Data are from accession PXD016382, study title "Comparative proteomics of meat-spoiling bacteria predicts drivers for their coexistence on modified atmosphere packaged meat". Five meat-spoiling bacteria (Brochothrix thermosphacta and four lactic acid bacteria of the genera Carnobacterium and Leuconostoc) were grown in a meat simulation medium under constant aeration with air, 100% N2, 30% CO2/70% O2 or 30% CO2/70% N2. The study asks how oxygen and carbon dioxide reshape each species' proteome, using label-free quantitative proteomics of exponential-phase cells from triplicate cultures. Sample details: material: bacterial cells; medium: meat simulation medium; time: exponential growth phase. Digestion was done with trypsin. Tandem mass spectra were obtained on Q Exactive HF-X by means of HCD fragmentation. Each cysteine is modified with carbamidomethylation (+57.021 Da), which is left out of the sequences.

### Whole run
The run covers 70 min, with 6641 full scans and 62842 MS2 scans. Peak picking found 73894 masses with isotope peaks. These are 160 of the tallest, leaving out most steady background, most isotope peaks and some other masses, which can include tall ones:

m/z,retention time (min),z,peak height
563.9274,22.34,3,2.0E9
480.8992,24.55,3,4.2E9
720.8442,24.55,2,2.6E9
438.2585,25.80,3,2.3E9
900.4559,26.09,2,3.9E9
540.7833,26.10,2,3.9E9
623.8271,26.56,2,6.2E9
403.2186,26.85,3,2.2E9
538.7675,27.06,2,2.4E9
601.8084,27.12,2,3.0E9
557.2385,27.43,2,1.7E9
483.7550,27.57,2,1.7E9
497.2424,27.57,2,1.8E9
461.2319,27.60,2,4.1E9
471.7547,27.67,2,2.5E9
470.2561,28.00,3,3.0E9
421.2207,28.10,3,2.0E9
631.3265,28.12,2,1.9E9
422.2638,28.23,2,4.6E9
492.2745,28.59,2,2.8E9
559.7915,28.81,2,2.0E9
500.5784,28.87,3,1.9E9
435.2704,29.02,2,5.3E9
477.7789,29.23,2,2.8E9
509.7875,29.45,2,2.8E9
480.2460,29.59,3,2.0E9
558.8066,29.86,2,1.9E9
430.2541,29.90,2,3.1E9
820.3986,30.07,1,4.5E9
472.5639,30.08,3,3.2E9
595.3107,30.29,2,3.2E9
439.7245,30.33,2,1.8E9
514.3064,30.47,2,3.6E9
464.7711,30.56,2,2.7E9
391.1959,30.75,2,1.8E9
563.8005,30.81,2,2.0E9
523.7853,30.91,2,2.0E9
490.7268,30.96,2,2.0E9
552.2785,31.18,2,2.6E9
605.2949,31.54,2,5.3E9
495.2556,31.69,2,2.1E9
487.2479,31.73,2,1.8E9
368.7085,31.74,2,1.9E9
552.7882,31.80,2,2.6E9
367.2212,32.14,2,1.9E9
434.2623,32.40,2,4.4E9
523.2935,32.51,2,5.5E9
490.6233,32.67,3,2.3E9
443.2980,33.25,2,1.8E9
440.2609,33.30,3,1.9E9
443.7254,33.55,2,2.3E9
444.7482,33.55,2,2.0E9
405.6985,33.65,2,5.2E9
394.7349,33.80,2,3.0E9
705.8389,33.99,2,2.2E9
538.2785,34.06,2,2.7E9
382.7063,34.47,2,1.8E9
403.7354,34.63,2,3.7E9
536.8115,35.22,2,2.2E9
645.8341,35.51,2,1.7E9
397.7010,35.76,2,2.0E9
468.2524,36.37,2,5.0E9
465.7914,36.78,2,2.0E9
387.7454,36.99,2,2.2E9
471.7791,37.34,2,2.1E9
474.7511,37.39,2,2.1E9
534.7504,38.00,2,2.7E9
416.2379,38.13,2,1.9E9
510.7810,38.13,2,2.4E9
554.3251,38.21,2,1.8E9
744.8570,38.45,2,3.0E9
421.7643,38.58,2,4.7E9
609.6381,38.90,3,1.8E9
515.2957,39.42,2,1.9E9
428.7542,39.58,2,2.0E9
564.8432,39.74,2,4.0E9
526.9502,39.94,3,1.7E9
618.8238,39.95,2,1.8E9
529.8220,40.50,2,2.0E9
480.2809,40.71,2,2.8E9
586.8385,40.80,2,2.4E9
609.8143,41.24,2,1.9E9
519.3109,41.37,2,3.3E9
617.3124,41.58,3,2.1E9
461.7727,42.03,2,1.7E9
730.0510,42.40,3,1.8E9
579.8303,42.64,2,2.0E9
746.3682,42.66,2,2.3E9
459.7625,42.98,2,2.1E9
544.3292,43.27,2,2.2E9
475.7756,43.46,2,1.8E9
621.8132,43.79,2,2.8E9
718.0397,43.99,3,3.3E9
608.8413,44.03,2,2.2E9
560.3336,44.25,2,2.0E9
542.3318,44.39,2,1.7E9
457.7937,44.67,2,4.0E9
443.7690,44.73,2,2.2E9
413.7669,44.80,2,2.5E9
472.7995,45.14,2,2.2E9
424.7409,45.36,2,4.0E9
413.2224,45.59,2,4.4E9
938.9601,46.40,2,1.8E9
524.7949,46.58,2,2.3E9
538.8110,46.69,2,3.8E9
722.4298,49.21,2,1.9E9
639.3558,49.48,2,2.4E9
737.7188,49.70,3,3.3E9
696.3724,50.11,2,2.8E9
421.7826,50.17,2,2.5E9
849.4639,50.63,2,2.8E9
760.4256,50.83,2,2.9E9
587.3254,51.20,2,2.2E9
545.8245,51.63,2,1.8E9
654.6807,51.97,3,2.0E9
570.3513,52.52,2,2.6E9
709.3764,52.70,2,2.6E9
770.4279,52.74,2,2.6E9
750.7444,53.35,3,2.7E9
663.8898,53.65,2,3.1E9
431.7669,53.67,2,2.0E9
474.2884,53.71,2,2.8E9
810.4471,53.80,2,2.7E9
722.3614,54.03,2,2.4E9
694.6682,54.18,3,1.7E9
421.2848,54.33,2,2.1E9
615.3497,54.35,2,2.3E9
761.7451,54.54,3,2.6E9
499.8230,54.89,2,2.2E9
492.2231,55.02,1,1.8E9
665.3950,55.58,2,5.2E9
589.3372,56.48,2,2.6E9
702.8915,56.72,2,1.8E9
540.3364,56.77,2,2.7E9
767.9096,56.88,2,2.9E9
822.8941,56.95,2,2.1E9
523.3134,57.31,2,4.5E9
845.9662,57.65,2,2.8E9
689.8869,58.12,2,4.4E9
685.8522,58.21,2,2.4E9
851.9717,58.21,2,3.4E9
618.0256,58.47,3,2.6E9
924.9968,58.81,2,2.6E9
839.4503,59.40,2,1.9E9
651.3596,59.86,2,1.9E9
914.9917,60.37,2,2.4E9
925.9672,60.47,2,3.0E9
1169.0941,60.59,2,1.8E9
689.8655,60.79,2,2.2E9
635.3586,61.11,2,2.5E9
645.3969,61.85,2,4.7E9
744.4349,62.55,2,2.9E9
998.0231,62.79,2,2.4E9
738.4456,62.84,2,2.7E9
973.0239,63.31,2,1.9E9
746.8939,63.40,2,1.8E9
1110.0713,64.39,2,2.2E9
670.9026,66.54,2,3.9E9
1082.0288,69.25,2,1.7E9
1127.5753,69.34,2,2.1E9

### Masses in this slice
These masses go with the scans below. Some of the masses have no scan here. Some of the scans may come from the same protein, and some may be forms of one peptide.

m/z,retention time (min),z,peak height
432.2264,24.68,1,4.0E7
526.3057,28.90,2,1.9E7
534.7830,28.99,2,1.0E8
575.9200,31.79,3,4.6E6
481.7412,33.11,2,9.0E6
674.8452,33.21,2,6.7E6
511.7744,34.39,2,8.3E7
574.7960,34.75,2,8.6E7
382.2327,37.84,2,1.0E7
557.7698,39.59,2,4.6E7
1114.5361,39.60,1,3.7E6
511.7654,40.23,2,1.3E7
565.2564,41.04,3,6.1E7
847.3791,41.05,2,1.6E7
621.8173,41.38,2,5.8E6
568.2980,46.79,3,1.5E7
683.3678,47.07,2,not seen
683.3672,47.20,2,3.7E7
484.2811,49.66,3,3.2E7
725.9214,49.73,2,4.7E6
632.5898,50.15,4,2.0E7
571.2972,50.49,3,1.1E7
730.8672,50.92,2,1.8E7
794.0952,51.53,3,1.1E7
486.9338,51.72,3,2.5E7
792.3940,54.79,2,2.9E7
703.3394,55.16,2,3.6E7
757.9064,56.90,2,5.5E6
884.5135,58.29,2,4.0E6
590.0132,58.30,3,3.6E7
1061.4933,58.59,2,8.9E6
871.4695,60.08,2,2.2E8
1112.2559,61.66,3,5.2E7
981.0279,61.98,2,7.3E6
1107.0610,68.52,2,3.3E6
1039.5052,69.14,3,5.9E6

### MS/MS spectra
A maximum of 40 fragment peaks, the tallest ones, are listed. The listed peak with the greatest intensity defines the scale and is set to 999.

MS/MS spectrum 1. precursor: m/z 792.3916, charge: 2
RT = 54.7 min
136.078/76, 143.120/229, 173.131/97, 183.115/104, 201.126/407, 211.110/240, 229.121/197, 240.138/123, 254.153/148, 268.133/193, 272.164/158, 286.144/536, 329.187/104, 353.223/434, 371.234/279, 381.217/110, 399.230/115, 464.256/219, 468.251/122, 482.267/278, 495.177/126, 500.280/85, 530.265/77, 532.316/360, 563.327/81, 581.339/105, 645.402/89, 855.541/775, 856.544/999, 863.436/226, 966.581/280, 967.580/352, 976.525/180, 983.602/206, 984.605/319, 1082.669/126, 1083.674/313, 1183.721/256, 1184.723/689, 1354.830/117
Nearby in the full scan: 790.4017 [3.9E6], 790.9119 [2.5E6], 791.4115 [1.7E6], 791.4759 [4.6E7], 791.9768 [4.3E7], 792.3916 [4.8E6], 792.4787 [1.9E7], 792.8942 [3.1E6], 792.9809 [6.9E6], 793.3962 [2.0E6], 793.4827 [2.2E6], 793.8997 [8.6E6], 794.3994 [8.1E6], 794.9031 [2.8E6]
Peak assignments: 136.078 [immonium Y], 495.177 [b4], 530.265 [y4], 863.436 [y7], 976.525 [y8]
Best candidate: TDYDIIGYLPEER
Probability correct: 0.90

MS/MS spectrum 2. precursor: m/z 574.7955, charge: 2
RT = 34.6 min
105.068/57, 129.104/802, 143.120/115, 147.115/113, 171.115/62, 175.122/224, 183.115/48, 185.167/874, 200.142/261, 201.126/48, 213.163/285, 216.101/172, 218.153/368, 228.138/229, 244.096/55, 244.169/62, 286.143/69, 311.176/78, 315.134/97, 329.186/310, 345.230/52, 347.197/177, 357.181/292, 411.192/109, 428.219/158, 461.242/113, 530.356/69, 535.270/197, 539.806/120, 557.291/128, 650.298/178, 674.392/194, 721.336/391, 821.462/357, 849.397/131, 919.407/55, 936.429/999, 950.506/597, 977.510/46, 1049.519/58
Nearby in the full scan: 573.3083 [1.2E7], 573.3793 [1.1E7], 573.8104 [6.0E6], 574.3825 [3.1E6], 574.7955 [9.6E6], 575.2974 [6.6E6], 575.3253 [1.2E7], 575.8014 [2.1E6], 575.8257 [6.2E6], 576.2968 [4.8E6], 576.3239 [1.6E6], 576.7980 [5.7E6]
Peak assignments: 175.122 [y1], 185.167 [a2], 213.163 [b2], 311.176 [int(ISQ-18)], 315.134 [int(QAD)], 329.186 [int(ISQ)], 535.270 [y4], 650.298 [y5], 721.336 [y6], 849.397 [y7], 919.407 [y8-17], 936.429 [y8], 1049.519 [y9]
Best candidate: VISQADSSWR
Probability correct: 0.99

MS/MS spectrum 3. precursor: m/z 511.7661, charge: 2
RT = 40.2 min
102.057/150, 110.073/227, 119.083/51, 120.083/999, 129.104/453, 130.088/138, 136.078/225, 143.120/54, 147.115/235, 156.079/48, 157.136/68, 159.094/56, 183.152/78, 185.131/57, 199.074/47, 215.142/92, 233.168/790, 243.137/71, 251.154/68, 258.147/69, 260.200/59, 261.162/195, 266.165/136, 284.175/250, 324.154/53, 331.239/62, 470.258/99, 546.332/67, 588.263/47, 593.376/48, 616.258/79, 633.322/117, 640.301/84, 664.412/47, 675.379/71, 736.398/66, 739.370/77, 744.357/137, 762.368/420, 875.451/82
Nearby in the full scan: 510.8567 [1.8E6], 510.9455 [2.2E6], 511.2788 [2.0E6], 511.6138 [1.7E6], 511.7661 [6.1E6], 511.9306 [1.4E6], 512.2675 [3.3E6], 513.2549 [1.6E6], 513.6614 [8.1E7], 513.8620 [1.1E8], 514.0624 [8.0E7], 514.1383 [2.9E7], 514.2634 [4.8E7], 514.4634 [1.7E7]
Peak assignments: 102.057 [immonium E], 110.073 [immonium H], 120.083 [immonium F], 129.104 [y1-18], 130.088 [y1-17], 136.078 [immonium Y], 147.115 [y1], 159.094 [immonium W], 215.142 [int(IE-28)], 233.168 [a2], 243.137 [int(IE)], 261.162 [b2], 266.165 [y2-18], 284.175 [y2], 470.258 [y3], 616.258 [int(EYWH)], 633.322 [y4], 744.357 [y5-18], 762.368 [y5], 875.451 [y6]
Best candidate: FIEYWHK
Probability correct: 0.99

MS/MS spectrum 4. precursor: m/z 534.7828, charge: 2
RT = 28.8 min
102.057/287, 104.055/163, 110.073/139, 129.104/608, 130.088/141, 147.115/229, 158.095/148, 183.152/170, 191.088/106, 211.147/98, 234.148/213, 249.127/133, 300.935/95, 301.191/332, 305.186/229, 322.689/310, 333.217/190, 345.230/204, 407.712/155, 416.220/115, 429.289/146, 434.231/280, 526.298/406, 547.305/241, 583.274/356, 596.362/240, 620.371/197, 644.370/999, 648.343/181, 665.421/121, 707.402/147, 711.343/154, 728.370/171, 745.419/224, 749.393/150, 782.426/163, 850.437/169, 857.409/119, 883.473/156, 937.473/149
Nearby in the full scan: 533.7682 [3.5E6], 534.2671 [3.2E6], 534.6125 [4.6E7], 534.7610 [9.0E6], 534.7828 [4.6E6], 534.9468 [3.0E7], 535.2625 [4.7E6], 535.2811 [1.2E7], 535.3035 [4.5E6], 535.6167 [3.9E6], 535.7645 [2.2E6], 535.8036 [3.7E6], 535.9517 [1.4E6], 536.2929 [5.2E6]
Peak assignments: 158.095 [a2], 596.362 [y5], 782.426 [y7], 883.473 [y8], 937.473 [y9-17]
Best candidate: NATGEPLNPR
Probability correct: 0.90

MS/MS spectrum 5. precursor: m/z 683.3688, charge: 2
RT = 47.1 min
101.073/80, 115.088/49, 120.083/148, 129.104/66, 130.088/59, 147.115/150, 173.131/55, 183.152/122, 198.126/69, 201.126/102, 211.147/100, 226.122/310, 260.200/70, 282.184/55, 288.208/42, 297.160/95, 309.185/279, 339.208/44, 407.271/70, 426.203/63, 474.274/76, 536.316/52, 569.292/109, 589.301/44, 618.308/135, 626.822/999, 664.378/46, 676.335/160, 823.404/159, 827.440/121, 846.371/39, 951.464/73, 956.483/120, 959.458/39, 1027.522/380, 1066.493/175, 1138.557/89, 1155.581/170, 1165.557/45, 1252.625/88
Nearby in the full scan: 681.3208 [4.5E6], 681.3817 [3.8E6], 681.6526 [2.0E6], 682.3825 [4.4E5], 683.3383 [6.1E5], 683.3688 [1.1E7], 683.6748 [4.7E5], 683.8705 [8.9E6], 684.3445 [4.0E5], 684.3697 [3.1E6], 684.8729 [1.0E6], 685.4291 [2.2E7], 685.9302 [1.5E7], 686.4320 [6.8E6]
Peak assignments: 101.073 [immonium Q], 120.083 [immonium F], 129.104 [y1-18], 130.088 [y1-17], 147.115 [y1], 183.152 [a2], 198.126 [int(PQ-28)], 211.147 [b2], 226.122 [int(PQ)], 260.200 [y2], 297.160 [int(PQA)], 339.208 [b3], 407.271 [y3], 426.203 [int(PQAE)], 536.316 [y4], 569.292 [y9-18(2+)], 618.308 [y10-17(2+)], 626.822 [y10(2+)], 664.378 [y5], 827.440 [y6], 956.483 [y7], 959.458 [b8], 1027.522 [y8], 1138.557 [y9-17], 1155.581 [y9]
Best candidate: IPQAEYQEFIK
Probability correct: 0.99
Likely also present: LSVDQFSDGEIR, charge 2, m/z 683.34; its peaks: 201.126 [b2], 288.208 [y2], 474.274 [y4], 589.301 [y5], 676.335 [y6], 823.404 [y7], 951.464 [y8], 1066.493 [y9], 1165.557 [y10]

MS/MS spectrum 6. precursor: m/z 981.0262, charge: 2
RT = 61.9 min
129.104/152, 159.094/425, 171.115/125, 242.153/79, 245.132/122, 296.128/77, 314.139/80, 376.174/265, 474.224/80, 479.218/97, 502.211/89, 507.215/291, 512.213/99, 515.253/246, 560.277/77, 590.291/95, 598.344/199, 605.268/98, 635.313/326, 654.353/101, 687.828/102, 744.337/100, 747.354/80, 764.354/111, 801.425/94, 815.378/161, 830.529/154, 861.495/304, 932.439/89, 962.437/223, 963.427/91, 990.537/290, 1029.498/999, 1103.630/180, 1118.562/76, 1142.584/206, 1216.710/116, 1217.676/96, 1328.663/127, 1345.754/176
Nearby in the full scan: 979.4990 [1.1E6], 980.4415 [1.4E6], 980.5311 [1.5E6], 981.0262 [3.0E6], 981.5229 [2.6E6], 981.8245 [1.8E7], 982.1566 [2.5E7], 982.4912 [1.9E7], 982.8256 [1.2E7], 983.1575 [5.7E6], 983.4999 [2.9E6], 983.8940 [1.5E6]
Peak assignments: 502.211 [b4], 744.337 [b6], 801.425 [y13-17(2+)], 861.495 [y7], 990.537 [y8], 1103.630 [y9], 1216.710 [y10], 1345.754 [y11]
Best candidate: INNCIELIEPSIEFLR isolated at M+1
Probability correct: 0.90

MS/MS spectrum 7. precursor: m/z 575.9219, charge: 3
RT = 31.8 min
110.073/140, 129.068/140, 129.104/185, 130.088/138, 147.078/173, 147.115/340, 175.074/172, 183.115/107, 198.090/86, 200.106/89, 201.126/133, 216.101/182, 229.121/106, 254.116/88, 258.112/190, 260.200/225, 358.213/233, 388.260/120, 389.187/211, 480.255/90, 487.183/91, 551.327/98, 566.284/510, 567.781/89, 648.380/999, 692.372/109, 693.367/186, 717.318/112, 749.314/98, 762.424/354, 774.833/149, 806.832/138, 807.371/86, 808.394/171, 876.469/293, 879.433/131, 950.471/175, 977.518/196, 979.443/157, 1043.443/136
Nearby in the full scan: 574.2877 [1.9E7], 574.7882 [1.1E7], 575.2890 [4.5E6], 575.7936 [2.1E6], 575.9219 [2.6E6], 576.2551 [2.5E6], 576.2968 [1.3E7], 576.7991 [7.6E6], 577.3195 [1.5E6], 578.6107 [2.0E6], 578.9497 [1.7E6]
Peak assignments: 110.073 [immonium H], 201.126 [a2], 229.121 [b2], 749.314 [y12(2+)], 806.832 [y13(2+)], 1043.443 [y8]
Best candidate: LDDTTHPFM[Oxidation]ESM[Oxidation]NR
Probability correct: 0.60

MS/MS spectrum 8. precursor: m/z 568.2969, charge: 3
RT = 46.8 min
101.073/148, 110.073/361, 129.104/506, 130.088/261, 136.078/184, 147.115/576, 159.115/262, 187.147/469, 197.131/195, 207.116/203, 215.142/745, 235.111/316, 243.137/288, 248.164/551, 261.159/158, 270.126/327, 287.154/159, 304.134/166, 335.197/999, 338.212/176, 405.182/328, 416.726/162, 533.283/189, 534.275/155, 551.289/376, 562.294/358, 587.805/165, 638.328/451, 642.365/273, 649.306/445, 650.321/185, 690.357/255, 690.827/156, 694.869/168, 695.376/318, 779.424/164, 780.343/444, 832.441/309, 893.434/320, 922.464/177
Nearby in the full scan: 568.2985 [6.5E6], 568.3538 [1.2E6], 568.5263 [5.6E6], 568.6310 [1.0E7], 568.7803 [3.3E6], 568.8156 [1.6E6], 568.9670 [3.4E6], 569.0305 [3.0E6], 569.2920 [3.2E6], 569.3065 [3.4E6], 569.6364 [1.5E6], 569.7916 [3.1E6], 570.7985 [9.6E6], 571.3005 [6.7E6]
Peak assignments: 101.073 [a1], 110.073 [immonium H], 129.104 [y1-18], 130.088 [y1-17], 136.078 [immonium Y], 147.115 [y1], 287.154 [a2], 416.726 [y7(2+)], 562.294 [parent-18(3+)], 587.805 [y10(2+)], 638.328 [y11(2+)], 650.321 [b10(2+)], 694.869 [y12(2+)], 695.376 [y6], 832.441 [y7]
Best candidate: QWLTDNIHQYGSLK
Probability correct: 0.99

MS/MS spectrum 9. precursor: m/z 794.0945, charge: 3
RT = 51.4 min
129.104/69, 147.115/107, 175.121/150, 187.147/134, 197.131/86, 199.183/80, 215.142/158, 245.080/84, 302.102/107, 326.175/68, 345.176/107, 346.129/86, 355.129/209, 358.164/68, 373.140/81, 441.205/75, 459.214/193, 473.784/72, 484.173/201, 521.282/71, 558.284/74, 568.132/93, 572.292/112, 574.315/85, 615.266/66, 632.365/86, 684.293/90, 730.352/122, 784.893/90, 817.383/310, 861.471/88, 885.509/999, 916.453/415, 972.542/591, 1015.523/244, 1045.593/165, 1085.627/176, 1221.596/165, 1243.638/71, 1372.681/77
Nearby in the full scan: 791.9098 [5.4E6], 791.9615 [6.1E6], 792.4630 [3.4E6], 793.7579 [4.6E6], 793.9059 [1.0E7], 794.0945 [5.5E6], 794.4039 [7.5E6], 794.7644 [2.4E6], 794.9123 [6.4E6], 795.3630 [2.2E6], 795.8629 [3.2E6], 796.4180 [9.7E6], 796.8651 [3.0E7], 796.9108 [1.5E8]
Peak assignments: 147.115 [y1], 861.471 [b8], 1045.593 [b10], 1221.596 [y11]
Best candidate: LGIPHNQTIAIGDNTNDLTMIK isolated at M+1
Probability correct: 0.60

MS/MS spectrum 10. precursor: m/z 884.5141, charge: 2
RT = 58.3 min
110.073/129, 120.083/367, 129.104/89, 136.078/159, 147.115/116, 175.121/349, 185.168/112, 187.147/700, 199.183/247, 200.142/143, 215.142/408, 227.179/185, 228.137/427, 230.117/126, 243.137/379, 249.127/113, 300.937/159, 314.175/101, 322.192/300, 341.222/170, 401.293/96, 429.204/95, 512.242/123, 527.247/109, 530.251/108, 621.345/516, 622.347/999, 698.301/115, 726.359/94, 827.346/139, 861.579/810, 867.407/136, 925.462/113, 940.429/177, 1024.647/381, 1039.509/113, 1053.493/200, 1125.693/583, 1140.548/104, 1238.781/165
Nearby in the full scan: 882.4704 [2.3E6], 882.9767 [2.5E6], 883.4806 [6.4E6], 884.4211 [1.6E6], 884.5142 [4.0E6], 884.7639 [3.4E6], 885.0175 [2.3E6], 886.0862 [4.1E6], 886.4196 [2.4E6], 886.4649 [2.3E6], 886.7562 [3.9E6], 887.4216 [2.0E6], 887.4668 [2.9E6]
Peak assignments: 110.073 [immonium H], 136.078 [immonium Y], 175.121 [y1], 215.142 [a2], 243.137 [b2], 314.175 [b3], 401.293 [y3], 429.204 [b4], 512.242 [b5-18], 530.251 [b5], 861.579 [y7], 1024.647 [y8], 1125.693 [y9], 1238.781 [y10]
Best candidate: IEADTLTYPLHIIIR
Probability correct: 0.99

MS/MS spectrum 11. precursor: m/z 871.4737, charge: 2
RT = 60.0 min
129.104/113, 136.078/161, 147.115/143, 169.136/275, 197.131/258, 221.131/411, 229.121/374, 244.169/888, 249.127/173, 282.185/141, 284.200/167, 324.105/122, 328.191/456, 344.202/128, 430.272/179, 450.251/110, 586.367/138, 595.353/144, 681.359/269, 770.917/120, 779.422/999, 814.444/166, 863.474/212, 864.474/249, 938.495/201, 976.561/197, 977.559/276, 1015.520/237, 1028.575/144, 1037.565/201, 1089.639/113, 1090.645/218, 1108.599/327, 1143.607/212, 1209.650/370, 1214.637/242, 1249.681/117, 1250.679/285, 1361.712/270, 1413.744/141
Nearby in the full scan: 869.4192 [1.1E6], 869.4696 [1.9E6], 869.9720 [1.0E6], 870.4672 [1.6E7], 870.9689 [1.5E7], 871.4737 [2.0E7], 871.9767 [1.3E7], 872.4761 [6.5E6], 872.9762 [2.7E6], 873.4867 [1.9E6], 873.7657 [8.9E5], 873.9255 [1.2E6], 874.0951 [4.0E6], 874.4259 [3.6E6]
Peak assignments: 129.104 [y1-18], 147.115 [y1], 221.131 [a2], 249.127 [b2], 595.353 [y5], 938.495 [y8], 1037.565 [y9], 1108.599 [y10], 1209.650 [y11]
Best candidate: TFGNLTAVDDLSFTIK
Probability correct: 0.90
Likely also present: IDVYCLINYGVSVPK, charge 2, m/z 870.47; its peaks: 229.121 [b2], 244.169 [y2], 328.191 [b3], 430.272 [y4], 586.367 [y6], 863.474 [y8], 976.561 [y9], 1089.639 [y10], 1249.681 [y11]

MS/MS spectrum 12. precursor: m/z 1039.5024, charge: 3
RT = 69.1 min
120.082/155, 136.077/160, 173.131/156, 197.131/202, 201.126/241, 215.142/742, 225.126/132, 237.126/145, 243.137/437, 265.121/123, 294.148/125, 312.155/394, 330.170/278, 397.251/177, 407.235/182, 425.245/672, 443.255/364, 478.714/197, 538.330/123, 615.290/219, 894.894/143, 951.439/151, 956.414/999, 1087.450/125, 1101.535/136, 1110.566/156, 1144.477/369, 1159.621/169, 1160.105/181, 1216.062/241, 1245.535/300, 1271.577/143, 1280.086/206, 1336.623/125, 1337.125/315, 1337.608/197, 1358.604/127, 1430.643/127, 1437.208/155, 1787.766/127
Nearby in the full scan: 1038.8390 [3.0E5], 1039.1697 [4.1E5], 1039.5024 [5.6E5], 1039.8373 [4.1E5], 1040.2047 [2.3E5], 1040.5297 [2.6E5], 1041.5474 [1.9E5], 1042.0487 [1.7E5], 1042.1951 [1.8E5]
Peak assignments: 173.131 [int(IS-28)], 201.126 [int(IS)], 215.142 [a2], 225.126 [b2-18], 243.137 [b2], 312.155 [b3-18], 330.170 [b3], 425.245 [b4-18], 443.255 [b4], 478.714 [y8(2+)], 538.330 [b5-18], 615.290 [y5], 956.414 [y8], 1087.450 [y9], 1101.535 [b10], 1144.477 [y10], 1245.535 [y11], 1271.577 [y23-17(2+)], 1280.086 [y23(2+)], 1336.623 [y24(2+)], 1337.125 [y24(2+) iso1], 1358.604 [y12], 1787.766 [y16]
Best candidate: EISLLEETDALLGWDALTGMPEDSSEHR isolated at M+2
Probability correct: 0.90

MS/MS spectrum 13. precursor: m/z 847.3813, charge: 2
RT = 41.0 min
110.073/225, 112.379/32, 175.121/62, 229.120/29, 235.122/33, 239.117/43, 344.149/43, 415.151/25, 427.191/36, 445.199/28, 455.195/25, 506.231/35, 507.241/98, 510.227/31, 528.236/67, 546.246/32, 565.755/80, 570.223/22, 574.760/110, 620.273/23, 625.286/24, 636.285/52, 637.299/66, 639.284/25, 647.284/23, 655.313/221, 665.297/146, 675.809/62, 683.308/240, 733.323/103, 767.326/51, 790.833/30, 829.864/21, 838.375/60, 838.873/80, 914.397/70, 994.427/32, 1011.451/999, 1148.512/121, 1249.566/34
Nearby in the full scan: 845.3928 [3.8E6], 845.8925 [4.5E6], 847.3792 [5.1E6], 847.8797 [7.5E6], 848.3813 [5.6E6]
Peak assignments: 110.073 [immonium H], 175.121 [y1], 229.120 [b2], 235.122 [int(HP)], 239.117 [int(TH)], 344.149 [b3], 427.191 [b4-18], 445.199 [b4], 455.195 [int(DTTH)], 506.231 [y8(2+)], 507.241 [y4], 528.236 [b5-18], 546.246 [b5], 565.755 [y9-18(2+)], 574.760 [y9(2+)], 625.286 [y10(2+)], 636.285 [y5], 655.313 [a6], 665.297 [b6-18], 675.809 [y11(2+)], 683.308 [b6], 733.323 [y12(2+)], 767.326 [y6], 790.833 [y13(2+)], 838.375 [parent-18(2+)], 838.873 [parent-17(2+)], 914.397 [y7], 994.427 [y8-17], 1011.451 [y8], 1148.512 [y9], 1249.566 [y10]
Best candidate: LDDTTHPFMESMNR
Probability correct: 0.99

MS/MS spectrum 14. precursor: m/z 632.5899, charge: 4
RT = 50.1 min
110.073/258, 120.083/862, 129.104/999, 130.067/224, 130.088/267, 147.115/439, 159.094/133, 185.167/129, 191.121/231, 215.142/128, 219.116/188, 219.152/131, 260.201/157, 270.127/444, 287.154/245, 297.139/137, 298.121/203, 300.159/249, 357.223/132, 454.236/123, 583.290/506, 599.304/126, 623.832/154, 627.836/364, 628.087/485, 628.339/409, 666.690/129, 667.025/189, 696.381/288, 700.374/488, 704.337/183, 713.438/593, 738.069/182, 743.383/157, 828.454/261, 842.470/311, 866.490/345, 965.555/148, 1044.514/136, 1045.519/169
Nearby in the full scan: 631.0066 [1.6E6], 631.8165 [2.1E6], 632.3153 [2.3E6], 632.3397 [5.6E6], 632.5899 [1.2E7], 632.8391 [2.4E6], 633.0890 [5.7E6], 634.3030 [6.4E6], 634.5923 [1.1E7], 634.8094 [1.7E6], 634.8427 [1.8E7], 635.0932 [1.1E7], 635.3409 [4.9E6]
Peak assignments: 110.073 [immonium H], 129.104 [y1-18], 130.088 [y1-17], 147.115 [y1], 159.094 [immonium W], 260.201 [y2], 287.154 [a2], 297.139 [b2-18], 298.121 [b2-17], 357.223 [y6(2+)], 454.236 [int(PNEL)], 627.836 [parent-18(4+)], 628.087 [parent-17(4+)], 628.339 [parent-17(4+) iso1], 666.690 [y17(3+)], 667.025 [y17(3+) iso1], 700.374 [y18(3+)], 738.069 [y19(3+)], 828.454 [y14(2+)], 842.470 [y7]
Best candidate: QWLTDNIHQYGSLKEPNELIK isolated at M+1
Probability correct: 0.90

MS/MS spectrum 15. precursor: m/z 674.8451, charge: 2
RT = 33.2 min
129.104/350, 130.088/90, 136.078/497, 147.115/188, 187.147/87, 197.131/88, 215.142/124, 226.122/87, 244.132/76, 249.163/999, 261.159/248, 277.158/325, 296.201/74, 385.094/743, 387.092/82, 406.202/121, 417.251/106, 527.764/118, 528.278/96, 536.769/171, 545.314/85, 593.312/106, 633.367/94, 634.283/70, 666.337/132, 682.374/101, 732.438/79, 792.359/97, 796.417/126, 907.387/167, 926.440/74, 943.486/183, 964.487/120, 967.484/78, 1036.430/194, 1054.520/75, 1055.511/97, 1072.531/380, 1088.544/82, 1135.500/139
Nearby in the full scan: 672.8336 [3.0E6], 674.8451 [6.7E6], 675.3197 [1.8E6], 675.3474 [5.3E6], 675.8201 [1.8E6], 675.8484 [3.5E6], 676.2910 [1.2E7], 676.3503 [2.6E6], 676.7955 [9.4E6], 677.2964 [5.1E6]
Peak assignments: 129.104 [y1-18], 130.088 [y1-17], 136.078 [immonium Y], 147.115 [y1], 244.132 [y2-17], 249.163 [a2], 261.159 [y2], 277.158 [b2], 406.202 [b3], 417.251 [y4], 527.764 [y9-18(2+)], 536.769 [y9(2+)], 545.314 [y5], 593.312 [y10(2+)], 666.337 [parent-17(2+)], 682.374 [y6], 796.417 [y7], 943.486 [y8], 1054.520 [y9-18], 1055.511 [y9-17], 1072.531 [y9]
Best candidate: YIEFNHQGVNK
Probability correct: 0.99
Likely also present: ITVEDSASENER, charge 2, m/z 675.32; its peaks: 215.142 [b2], 634.283 [y5], 792.359 [y7], 907.387 [y8], 1036.430 [y9], 1135.500 [y10]

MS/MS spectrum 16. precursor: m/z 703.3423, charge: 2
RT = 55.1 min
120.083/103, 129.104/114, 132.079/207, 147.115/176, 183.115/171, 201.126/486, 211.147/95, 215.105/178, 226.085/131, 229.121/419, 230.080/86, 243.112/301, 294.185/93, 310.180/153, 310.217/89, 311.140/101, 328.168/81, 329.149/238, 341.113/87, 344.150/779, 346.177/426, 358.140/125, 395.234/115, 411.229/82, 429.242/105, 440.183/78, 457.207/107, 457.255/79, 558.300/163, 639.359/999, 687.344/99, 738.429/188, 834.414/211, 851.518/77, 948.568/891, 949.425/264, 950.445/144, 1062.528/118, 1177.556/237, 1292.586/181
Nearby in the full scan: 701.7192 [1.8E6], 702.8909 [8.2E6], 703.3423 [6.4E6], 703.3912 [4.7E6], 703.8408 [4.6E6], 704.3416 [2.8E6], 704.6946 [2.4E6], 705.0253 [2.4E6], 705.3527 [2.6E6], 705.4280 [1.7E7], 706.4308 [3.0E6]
Peak assignments: 120.083 [immonium F], 129.104 [y1-18], 147.115 [y1], 201.126 [a2], 229.121 [b2], 310.180 [y2], 344.150 [b3], 457.255 [y3], 558.300 [y4], 687.344 [y5], 834.414 [y6], 949.425 [b8], 1062.528 [y8], 1177.556 [y9], 1292.586 [y10]
Best candidate: LDDIDFETFYK
Probability correct: 0.99

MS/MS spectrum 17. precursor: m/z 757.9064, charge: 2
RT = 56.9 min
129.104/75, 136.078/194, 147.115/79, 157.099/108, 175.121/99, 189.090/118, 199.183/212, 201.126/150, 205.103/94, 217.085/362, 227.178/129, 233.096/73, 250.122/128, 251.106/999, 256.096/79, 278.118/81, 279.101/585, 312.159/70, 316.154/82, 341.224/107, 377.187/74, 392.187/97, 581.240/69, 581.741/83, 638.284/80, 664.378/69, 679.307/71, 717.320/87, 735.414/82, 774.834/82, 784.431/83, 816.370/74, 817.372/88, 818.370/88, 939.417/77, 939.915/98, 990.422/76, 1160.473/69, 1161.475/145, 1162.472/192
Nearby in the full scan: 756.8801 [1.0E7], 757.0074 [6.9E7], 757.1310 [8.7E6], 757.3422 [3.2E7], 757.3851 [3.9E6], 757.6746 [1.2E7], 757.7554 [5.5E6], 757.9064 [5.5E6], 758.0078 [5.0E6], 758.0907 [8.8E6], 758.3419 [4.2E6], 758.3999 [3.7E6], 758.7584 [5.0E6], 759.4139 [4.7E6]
Peak assignments: 129.104 [y1-18], 136.078 [immonium Y], 147.115 [y1], 189.090 [a2], 217.085 [b2], 316.154 [b3], 664.378 [y6], 735.414 [y7]
Best candidate: SEVTSYIAGLAFEK
Probability correct: 0.90
Likely also present: DYLSELDSAIGDGDHGMNMAR, charge 3, m/z 756.34; its peaks: 175.121 [y1], 279.101 [b2], 392.187 [b3], 679.307 [y6], 816.370 [y7], 1160.473 [y11]

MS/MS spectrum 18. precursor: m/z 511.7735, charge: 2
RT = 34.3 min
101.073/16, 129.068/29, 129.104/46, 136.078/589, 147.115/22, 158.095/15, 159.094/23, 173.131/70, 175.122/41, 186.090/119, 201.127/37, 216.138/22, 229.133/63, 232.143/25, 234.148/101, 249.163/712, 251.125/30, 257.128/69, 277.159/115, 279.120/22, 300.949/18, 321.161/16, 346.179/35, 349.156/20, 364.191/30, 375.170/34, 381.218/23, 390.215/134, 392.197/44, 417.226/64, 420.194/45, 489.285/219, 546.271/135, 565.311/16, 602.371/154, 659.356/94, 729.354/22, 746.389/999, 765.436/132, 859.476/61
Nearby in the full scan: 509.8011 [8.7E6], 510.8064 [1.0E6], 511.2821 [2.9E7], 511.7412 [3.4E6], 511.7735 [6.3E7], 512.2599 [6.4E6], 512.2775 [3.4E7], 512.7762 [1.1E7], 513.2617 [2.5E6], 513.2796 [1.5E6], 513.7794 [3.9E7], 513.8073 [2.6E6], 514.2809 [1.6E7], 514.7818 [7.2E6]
Peak assignments: 101.073 [immonium Q], 136.078 [immonium Y], 158.095 [y1-17], 173.131 [int(IS-28)], 175.122 [y1], 201.127 [int(IS)], 249.163 [a2], 277.159 [b2], 346.179 [b3-18], 364.191 [b3], 417.226 [y3], 546.271 [y4], 659.356 [y5], 746.389 [y6], 859.476 [y7]
Best candidate: YISIENQR
Probability correct: 0.99

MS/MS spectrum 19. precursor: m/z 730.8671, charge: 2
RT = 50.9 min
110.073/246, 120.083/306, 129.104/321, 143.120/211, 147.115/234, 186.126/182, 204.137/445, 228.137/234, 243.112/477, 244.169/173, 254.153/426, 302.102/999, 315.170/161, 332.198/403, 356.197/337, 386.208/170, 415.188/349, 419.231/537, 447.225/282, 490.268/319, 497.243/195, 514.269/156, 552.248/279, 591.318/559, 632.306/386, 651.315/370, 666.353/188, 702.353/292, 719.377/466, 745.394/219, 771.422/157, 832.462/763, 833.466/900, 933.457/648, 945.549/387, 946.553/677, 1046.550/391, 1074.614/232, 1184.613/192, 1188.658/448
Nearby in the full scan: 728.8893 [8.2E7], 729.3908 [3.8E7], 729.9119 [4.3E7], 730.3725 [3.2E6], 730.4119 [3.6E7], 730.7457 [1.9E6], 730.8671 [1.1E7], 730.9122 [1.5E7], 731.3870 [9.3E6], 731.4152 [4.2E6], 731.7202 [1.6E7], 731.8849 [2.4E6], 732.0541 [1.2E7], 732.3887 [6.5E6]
Peak assignments: 129.104 [y1-18], 147.115 [y1], 186.126 [y2-18], 204.137 [y2], 302.102 [b3], 315.170 [y4-17], 332.198 [y4], 415.188 [b4], 447.225 [y5], 632.306 [y7], 745.394 [y8], 933.457 [y10], 1046.550 [y11]
Best candidate: DGEILGMIGQN[Deamidated]GAGK
Probability correct: 0.99

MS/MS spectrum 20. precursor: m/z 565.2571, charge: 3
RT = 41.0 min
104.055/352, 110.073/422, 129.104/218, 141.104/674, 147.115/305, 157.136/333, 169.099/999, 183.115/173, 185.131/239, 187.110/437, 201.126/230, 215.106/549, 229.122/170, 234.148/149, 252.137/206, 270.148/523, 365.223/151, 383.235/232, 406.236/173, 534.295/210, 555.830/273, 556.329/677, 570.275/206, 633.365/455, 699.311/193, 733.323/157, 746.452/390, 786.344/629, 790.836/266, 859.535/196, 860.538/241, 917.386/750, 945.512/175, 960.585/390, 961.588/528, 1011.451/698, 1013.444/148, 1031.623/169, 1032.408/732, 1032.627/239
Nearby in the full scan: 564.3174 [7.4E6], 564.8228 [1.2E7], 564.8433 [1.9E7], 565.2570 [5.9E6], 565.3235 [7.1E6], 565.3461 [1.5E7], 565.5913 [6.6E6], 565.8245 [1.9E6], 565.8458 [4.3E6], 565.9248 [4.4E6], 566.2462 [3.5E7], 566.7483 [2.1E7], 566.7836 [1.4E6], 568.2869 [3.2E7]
Same neutral mass as scan 13, in a different charge state and at about the same time. Recurring here: that scan's b2, y8, y12(2+) and y13(2+).
Peak assignments: 104.055 [immonium M], 110.073 [immonium H], 201.126 [a2], 229.122 [b2], 733.323 [y12(2+)], 790.836 [y13(2+)], 1011.451 [y8]
Best candidate: LDDTTHPFMESMNR
Probability correct: 0.60

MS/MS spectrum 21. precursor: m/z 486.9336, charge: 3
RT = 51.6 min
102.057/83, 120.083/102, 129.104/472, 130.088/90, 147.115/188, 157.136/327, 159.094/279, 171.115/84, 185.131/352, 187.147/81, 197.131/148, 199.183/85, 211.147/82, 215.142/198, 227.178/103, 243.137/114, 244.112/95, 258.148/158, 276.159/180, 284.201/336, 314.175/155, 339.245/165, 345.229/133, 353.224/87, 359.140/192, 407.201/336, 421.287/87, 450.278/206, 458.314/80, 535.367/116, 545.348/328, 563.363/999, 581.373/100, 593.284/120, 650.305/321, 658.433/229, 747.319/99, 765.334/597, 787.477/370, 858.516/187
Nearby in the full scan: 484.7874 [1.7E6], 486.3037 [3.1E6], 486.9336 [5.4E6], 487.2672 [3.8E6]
Peak assignments: 102.057 [a1], 129.104 [y1-18], 130.088 [y1-17], 147.115 [y1], 159.094 [immonium W], 199.183 [int(LI-28)], 211.147 [int(PL)], 215.142 [a2], 227.178 [int(LI)], 243.137 [b2], 244.112 [int(GW)], 258.148 [y2-18], 276.159 [y2], 339.245 [int(IKP)], 353.224 [b3-18], 359.140 [int(DGW)], 407.201 [y3], 450.278 [b4-18], 563.363 [b5-18], 581.373 [b5], 593.284 [y4], 650.305 [y5], 747.319 [y6-18], 765.334 [y6]
Best candidate: EIKPLIDGWMEK
Probability correct: 0.99
Likely also present: LAELSLGLR, charge 2, m/z 486.31; its peaks: 185.131 [b2], 314.175 [b3], 345.229 [y3], 458.314 [y4], 545.348 [y5], 658.433 [y6], 787.477 [y7], 858.516 [y8]

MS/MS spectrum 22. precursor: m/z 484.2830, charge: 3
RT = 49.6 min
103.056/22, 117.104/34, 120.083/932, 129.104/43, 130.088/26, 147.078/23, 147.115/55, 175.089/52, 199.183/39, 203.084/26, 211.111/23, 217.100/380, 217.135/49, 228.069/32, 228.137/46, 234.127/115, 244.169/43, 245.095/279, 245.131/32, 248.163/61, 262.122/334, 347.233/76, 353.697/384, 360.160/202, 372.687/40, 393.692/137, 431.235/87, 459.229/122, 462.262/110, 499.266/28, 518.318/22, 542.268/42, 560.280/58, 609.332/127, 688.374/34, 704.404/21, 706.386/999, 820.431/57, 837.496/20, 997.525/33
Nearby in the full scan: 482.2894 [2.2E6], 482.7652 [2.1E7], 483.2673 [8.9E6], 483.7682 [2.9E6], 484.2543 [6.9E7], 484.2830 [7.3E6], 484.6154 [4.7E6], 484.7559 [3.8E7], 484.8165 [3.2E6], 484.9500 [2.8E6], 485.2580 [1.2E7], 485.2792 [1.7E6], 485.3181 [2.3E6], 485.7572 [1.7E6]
Peak assignments: 129.104 [y1-18], 130.088 [y1-17], 147.115 [y1], 211.111 [b2-17], 228.137 [b2], 244.169 [y2], 499.266 [y8(2+)], 837.496 [y7], 997.525 [y8]
Best candidate: VQLICTLIHEPK
Probability correct: 0.90
Likely also present: FNPFDVTK, charge 2, m/z 484.25; its peaks: 248.163 [y2], 262.122 [b2], 347.233 [y3], 462.262 [y4], 609.332 [y5], 706.386 [y6], 820.431 [y7]

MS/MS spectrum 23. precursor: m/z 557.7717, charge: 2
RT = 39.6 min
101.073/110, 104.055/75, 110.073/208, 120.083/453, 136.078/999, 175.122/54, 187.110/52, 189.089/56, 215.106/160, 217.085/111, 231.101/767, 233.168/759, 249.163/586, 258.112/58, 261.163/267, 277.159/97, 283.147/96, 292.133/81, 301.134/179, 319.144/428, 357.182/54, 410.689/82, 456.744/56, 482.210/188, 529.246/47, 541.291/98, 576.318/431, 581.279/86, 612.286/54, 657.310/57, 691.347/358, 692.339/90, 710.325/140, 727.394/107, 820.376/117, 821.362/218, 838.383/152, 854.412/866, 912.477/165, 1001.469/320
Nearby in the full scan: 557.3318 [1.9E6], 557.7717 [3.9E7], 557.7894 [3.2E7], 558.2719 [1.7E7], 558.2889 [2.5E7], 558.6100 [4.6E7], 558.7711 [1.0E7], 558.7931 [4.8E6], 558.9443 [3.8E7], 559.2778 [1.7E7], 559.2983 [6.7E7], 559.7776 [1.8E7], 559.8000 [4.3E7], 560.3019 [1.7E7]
Peak assignments: 101.073 [immonium Q], 110.073 [immonium H], 136.078 [immonium Y], 249.163 [a2], 277.159 [b2], 301.134 [y2-18], 319.144 [y2], 357.182 [int(QEV)], 410.689 [y6-18(2+)], 482.210 [y3], 529.246 [int(EVYH)], 581.279 [y4], 710.325 [y5], 820.376 [y6-18], 821.362 [y6-17], 838.383 [y6]
Best candidate: IYQEVYHY
Probability correct: 0.99

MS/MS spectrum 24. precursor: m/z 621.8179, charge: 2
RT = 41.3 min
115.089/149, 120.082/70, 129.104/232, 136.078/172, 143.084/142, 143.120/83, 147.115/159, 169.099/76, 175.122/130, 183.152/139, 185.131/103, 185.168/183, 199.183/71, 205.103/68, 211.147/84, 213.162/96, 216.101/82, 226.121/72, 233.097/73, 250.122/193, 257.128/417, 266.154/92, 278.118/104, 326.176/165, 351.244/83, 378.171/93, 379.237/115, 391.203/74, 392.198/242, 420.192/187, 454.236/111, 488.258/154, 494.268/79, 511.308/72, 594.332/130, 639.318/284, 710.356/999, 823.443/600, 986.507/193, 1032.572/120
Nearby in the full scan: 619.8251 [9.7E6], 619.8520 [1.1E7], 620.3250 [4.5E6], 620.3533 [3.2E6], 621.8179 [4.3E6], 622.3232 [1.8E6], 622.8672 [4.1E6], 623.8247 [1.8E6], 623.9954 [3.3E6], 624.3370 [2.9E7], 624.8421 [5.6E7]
Peak assignments: 115.089 [a2], 120.082 [immonium F], 136.078 [immonium Y], 143.084 [b2], 175.122 [y1], 185.131 [int(IA)], 250.122 [int(NY-28)], 257.128 [b3], 278.118 [int(NY)], 378.171 [int(ETF)], 391.203 [int(NYI)], 392.198 [a4], 420.192 [b4], 639.318 [y5], 710.356 [y6], 823.443 [y7], 986.507 [y8]
Best candidate: AANYIASETFR
Probability correct: 0.99

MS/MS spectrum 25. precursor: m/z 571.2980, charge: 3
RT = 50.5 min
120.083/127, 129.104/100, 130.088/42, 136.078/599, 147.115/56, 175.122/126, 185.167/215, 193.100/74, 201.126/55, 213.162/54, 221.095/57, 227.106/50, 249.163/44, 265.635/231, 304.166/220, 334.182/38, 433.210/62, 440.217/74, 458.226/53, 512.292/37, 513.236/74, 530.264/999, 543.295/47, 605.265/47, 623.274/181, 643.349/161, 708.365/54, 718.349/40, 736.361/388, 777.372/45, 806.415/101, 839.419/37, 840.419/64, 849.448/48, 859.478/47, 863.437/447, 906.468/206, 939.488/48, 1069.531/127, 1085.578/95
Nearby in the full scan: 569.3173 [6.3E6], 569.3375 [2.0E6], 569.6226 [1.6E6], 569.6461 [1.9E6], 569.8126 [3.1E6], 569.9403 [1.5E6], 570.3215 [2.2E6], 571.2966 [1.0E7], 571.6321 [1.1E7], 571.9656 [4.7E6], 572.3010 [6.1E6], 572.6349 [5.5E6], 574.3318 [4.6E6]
Against scan 1, this peptide measures about 128.10 Da heavier. Recurring here: scan 1's y4 and y7. Shifted by that mass: scan 1's b4 to 623.274 (b5 here).
Peak assignments: 136.078 [immonium Y], 175.122 [y1], 193.100 [int(GY-28)], 221.095 [int(GY)], 227.106 [int(PE)], 265.635 [y4(2+)], 304.166 [y2], 334.182 [int(IGY)], 433.210 [y3], 513.236 [y4-17], 530.264 [y4], 605.265 [b5-18], 623.274 [b5], 643.349 [y5], 708.365 [a6], 718.349 [b6-18], 736.361 [b6], 806.415 [y6], 849.448 [b7], 863.437 [y7], 906.468 [b8], 1069.531 [b9]
Best candidate: KTDYDIIGYLPEER
Probability correct: 0.99

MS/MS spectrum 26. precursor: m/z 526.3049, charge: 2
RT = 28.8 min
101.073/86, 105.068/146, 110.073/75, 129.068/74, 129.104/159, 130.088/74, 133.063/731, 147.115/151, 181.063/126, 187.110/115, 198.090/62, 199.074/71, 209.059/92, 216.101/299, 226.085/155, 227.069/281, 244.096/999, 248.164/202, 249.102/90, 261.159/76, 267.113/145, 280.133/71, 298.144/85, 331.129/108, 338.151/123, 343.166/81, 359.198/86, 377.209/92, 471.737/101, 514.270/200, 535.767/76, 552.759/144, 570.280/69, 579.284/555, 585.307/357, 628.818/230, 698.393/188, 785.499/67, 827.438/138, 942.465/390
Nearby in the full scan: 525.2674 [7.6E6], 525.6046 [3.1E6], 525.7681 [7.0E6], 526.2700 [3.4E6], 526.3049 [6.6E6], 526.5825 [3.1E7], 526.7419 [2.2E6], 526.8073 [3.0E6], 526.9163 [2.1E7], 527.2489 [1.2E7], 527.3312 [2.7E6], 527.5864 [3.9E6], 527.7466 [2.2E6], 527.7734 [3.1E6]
Peak assignments: 110.073 [immonium H], 129.104 [y1-18], 130.088 [y1-17], 147.115 [y1], 249.102 [b2-18], 261.159 [y2], 267.113 [b2], 338.151 [b3], 785.499 [y8]
Best candidate: EHAVAAVINK
Probability correct: 0.99

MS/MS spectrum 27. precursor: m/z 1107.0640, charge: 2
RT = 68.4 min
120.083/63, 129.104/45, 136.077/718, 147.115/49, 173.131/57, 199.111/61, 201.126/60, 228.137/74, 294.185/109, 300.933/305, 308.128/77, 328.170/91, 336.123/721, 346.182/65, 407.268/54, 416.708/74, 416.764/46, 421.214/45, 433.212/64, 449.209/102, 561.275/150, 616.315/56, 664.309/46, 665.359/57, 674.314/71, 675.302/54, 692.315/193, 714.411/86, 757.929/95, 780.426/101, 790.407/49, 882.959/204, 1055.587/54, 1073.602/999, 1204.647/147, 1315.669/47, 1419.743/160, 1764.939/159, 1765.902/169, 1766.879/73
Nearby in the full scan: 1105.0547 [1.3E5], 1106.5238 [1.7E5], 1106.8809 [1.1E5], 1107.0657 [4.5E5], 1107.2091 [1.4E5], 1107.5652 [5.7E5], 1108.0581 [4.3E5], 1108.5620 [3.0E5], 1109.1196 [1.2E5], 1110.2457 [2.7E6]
Peak assignments: 120.083 [immonium F], 129.104 [y1-18], 136.077 [immonium Y], 147.115 [y1], 199.111 [int(PT)], 294.185 [y2], 308.128 [a3], 328.170 [int(PTF-18)], 336.123 [b3], 346.182 [int(PTF)], 407.268 [y3], 421.214 [a4], 433.212 [int(PTFS)], 449.209 [b4], 561.275 [int(PTFSQ)], 665.359 [y5], 692.315 [int(PTFSQM)], 882.959 [y15(2+)], 1055.587 [y9-18], 1073.602 [y9], 1204.647 [y10], 1315.669 [y11-17], 1419.743 [y12]
Best candidate: DGYIPTFSQMPPTLEEIFK
Probability correct: 0.99

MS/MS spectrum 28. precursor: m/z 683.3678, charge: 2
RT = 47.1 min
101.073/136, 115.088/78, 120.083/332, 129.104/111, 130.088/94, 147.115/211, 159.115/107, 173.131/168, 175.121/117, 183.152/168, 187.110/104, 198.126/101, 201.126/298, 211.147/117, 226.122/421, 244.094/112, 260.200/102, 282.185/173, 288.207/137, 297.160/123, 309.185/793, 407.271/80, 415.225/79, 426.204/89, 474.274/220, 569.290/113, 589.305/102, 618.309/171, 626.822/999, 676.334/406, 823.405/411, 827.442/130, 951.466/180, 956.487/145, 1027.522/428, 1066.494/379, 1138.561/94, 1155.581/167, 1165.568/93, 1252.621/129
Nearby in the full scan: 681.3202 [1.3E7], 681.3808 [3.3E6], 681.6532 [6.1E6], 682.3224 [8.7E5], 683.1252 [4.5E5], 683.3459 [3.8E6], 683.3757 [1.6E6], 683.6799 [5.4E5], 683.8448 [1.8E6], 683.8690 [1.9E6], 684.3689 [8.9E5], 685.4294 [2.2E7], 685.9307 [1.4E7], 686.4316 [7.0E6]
Same precursor as scan 5 and at about the same time. The peaks in common include scan 5's y1, y2, y3, y6, y7, y8, y9 and y10(2+).
Peak assignments: 101.073 [immonium Q], 120.083 [immonium F], 129.104 [y1-18], 130.088 [y1-17], 147.115 [y1], 183.152 [a2], 198.126 [int(PQ-28)], 211.147 [b2], 226.122 [int(PQ)], 260.200 [y2], 297.160 [int(PQA)], 407.271 [y3], 426.204 [int(PQAE)], 569.290 [y9-18(2+)], 618.309 [y10-17(2+)], 626.822 [y10(2+)], 827.442 [y6], 956.487 [y7], 1027.522 [y8], 1138.561 [y9-17], 1155.581 [y9]
Best candidate: IPQAEYQEFIK
Probability correct: 0.99
Likely also present: LSVDQFSDGEIR, charge 2, m/z 683.34; its peaks: 175.121 [y1], 201.126 [b2], 288.207 [y2], 415.225 [b4], 474.274 [y4], 589.305 [y5], 676.334 [y6], 823.405 [y7], 951.466 [y8], 1066.494 [y9], 1165.568 [y10]

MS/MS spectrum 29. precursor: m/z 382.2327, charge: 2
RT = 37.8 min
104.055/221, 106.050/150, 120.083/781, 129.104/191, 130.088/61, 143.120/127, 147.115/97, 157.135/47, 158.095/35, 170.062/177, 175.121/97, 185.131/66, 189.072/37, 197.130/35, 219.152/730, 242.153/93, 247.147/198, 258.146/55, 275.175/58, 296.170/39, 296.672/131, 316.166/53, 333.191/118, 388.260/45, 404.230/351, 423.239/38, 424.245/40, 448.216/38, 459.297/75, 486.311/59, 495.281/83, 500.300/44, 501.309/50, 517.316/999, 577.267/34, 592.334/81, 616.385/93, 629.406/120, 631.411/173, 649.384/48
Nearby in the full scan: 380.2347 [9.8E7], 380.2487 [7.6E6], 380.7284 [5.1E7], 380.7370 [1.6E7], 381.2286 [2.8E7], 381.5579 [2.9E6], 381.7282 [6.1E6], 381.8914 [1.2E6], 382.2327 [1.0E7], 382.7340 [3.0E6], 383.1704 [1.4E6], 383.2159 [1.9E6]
Peak assignments: 120.083 [immonium F], 157.135 [int(IA-28)], 158.095 [y1-17], 175.121 [y1], 185.131 [int(IA)], 219.152 [a2], 247.147 [b2], 316.166 [y3-17], 333.191 [y3], 404.230 [y4], 517.316 [y5], 616.385 [y6]
Best candidate: FVIATGR
Probability correct: 0.99

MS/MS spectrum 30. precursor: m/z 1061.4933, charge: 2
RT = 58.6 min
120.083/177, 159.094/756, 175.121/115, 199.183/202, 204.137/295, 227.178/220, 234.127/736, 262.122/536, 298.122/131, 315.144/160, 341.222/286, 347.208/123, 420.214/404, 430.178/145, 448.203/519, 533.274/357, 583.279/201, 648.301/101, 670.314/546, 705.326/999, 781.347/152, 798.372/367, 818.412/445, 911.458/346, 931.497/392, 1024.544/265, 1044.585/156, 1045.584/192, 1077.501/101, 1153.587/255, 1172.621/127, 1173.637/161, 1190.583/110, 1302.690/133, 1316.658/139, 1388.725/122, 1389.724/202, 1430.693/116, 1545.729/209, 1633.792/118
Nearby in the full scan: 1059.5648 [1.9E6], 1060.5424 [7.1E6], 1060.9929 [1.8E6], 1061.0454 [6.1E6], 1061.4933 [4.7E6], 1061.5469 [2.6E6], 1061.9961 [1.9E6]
Peak assignments: 120.083 [immonium F], 159.094 [immonium W], 199.183 [int(LL-28)], 204.137 [y2], 227.178 [int(LL)], 234.127 [a2], 262.122 [b2], 420.214 [y4], 430.178 [int(WQD)], 448.203 [b3], 583.279 [y5], 670.314 [y6], 781.347 [y7-17], 798.372 [y7], 911.458 [y8], 1024.544 [y9], 1153.587 [y10], 1316.658 [y11], 1430.693 [y12], 1545.729 [y13]
Best candidate: NFWQDNYELLQSYSEGK isolated at M+1
Probability correct: 0.90
Close rivals: NFWQ[Deamidated]DNYELLQSYSEGK [0.10]
Either deamidation, or the instrument picked a heavier isotope.

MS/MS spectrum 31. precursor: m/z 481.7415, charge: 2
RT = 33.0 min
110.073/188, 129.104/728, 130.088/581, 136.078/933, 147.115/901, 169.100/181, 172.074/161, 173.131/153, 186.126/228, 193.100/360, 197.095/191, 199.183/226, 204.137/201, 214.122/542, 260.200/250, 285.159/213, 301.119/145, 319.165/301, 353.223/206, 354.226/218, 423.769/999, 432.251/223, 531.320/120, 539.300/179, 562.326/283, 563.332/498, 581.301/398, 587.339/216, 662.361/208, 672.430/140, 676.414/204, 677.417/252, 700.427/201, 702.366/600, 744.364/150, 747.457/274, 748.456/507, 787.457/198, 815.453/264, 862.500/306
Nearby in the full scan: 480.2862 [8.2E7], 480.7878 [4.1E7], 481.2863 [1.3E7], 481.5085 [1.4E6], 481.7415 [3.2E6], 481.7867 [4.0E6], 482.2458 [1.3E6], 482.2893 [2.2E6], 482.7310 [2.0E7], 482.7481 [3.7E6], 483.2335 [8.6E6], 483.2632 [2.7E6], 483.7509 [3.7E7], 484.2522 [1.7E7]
Peak assignments: 129.104 [y1-18], 130.088 [y1-17], 147.115 [y1], 172.074 [b2], 186.126 [y2-18], 204.137 [y2], 301.119 [b3], 319.165 [y3], 432.251 [y4], 531.320 [y5], 662.361 [y6]
Best candidate: NGEMVLN[Deamidated]GK
Probability correct: 0.99

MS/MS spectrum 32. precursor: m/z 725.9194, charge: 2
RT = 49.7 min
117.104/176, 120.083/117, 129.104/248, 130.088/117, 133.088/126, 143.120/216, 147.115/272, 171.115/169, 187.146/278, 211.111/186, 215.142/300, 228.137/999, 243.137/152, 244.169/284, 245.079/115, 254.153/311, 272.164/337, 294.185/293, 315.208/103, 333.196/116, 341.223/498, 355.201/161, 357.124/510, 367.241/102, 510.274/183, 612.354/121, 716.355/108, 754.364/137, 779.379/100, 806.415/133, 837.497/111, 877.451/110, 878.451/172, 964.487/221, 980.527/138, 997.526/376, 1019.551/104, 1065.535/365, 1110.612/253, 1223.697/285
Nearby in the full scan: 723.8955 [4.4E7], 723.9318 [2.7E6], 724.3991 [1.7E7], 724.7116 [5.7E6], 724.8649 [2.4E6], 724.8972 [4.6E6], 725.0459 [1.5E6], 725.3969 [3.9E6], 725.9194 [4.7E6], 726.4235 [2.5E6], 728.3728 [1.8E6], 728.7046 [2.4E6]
Same neutral mass as scan 22, at another charge and at about the same time. Recurring here: scan 22's b2, y1, y2, y7 and y8.
Peak assignments: 129.104 [y1-18], 130.088 [y1-17], 147.115 [y1], 187.146 [int(TL-28)], 211.111 [b2-17], 215.142 [int(TL)], 228.137 [b2], 244.169 [y2], 341.223 [b3], 355.201 [y3-18], 510.274 [y4], 612.354 [y10(2+)], 837.497 [y7], 997.526 [y8], 1110.612 [y9], 1223.697 [y10]
Best candidate: VQLICTLIHEPK
Probability correct: 0.99
Likely also present: GITITSAATTAEWK, charge 2, m/z 725.39; its peaks: 171.115 [b2], 272.164 [b3], 333.196 [y2], 806.415 [y7], 877.451 [y8], 964.487 [y9], 1065.535 [y10]

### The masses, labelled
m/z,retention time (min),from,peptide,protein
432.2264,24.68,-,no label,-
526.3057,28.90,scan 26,EHAVAAVINK,Cof-type HAD-IIB family hydrolase (A0AAW9KAX8)
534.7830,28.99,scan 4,NATGEPLNPR,Metal-dependent carboxypeptidase (A0AAW9K7C6)
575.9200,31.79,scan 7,LDDTTHPFM[Oxidation]ESM[Oxidation]NR (uncertain),"Metal-dependent carboxypeptidase (A0AAW9K7C6), if the peptide is right"
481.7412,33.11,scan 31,NGEMVLN[Deamidated]GK,ABC transporter ATP-binding protein (A0AAW9K7X0)
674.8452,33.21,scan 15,YIEFNHQGVNK,Cof-type HAD-IIB family hydrolase (A0AAW9KAX8)
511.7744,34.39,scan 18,YISIENQR,Metal-dependent carboxypeptidase (A0AAW9K7C6)
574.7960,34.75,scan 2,VISQADSSWR,Metal-dependent carboxypeptidase (A0AAW9K7C6)
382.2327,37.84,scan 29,FVIATGR,Cof-type HAD-IIB family hydrolase (A0AAW9KAX8)
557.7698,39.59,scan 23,IYQEVYHY,Metal-dependent carboxypeptidase (A0AAW9K7C6)
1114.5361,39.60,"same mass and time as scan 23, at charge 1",IYQEVYHY,Metal-dependent carboxypeptidase (A0AAW9K7C6)
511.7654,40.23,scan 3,FIEYWHK,Metal-dependent carboxypeptidase (A0AAW9K7C6)
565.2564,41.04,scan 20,LDDTTHPFMESMNR (uncertain),"Metal-dependent carboxypeptidase (A0AAW9K7C6), if the peptide is right"
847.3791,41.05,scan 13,LDDTTHPFMESMNR,Metal-dependent carboxypeptidase (A0AAW9K7C6)
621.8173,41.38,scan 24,AANYIASETFR,Cof-type HAD-IIB family hydrolase (A0AAW9KAX8)
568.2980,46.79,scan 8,QWLTDNIHQYGSLK,Metal-dependent carboxypeptidase (A0AAW9K7C6)
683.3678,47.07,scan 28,IPQAEYQEFIK,Metal-dependent carboxypeptidase (A0AAW9K7C6)
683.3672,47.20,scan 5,IPQAEYQEFIK,Metal-dependent carboxypeptidase (A0AAW9K7C6)
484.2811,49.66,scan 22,VQLICTLIHEPK,ABC transporter ATP-binding protein (A0AAW9K7X0)
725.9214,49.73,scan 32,VQLICTLIHEPK,ABC transporter ATP-binding protein (A0AAW9K7X0)
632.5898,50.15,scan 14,QWLTDNIHQYGSLKEPNELIK isolated at M+1,Metal-dependent carboxypeptidase (A0AAW9K7C6)
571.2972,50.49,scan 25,KTDYDIIGYLPEER,ABC transporter ATP-binding protein (A0AAW9K7X0)
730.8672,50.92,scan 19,DGEILGMIGQN[Deamidated]GAGK,ABC transporter ATP-binding protein (A0AAW9K7X0)
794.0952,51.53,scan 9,LGIPHNQTIAIGDNTNDLTMIK isolated at M+1 (uncertain),"Cof-type HAD-IIB family hydrolase (A0AAW9KAX8), if the peptide is right"
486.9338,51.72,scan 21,EIKPLIDGWMEK,ABC transporter ATP-binding protein (A0AAW9K7X0)
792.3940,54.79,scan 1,TDYDIIGYLPEER,ABC transporter ATP-binding protein (A0AAW9K7X0)
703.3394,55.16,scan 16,LDDIDFETFYK,Metal-dependent carboxypeptidase (A0AAW9K7C6)
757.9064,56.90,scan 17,SEVTSYIAGLAFEK,Metal-dependent carboxypeptidase (A0AAW9K7C6)
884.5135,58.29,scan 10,IEADTLTYPLHIIIR,Metal-dependent carboxypeptidase (A0AAW9K7C6)
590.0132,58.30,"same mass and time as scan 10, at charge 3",IEADTLTYPLHIIIR,Metal-dependent carboxypeptidase (A0AAW9K7C6)
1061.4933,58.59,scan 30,NFWQDNYELLQSYSEGK isolated at M+1,Metal-dependent carboxypeptidase (A0AAW9K7C6)
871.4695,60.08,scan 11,TFGNLTAVDDLSFTIK,ABC transporter ATP-binding protein (A0AAW9K7X0)
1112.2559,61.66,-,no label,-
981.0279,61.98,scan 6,INNCIELIEPSIEFLR isolated at M+1,Cof-type HAD-IIB family hydrolase (A0AAW9KAX8)
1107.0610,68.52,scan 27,DGYIPTFSQMPPTLEEIFK,ABC transporter ATP-binding protein (A0AAW9K7X0)
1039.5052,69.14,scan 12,EISLLEETDALLGWDALTGMPEDSSEHR isolated at M+2,Metal-dependent carboxypeptidase (A0AAW9K7C6)

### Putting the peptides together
- Scans 1, 11, 19, 21, 22, 25, 27, 31 and 32: 8 peptides of ABC transporter ATP-binding protein (RAK27_06875, A0AAW9K7X0). These scans cover residues 10-40, 67-80, 105-116, 138-149, 204-212 and 273-291 of its 299 residues.
- Scans 2, 3, 4, 5, 8, 10, 12, 13, 14, 16, 17, 18, 23, 28 and 30: 14 peptides of Metal-dependent carboxypeptidase (RAK27_17710, A0AAW9K7C6). These scans cover residues 17-58, 99-119, 144-150, 205-212, 231-244, 312-339, 351-365, 456-486 and 495-502 of its 502 residues. Scans 7 and 20 may belong here too.
- Scans 6, 15, 24, 26 and 29: 5 peptides of Cof-type HAD-IIB family hydrolase (RAK27_11630, A0AAW9KAX8). These scans cover residues 38-44, 132-147, 188-198 and 248-268 of its 272 residues. Scan 9 may belong here too.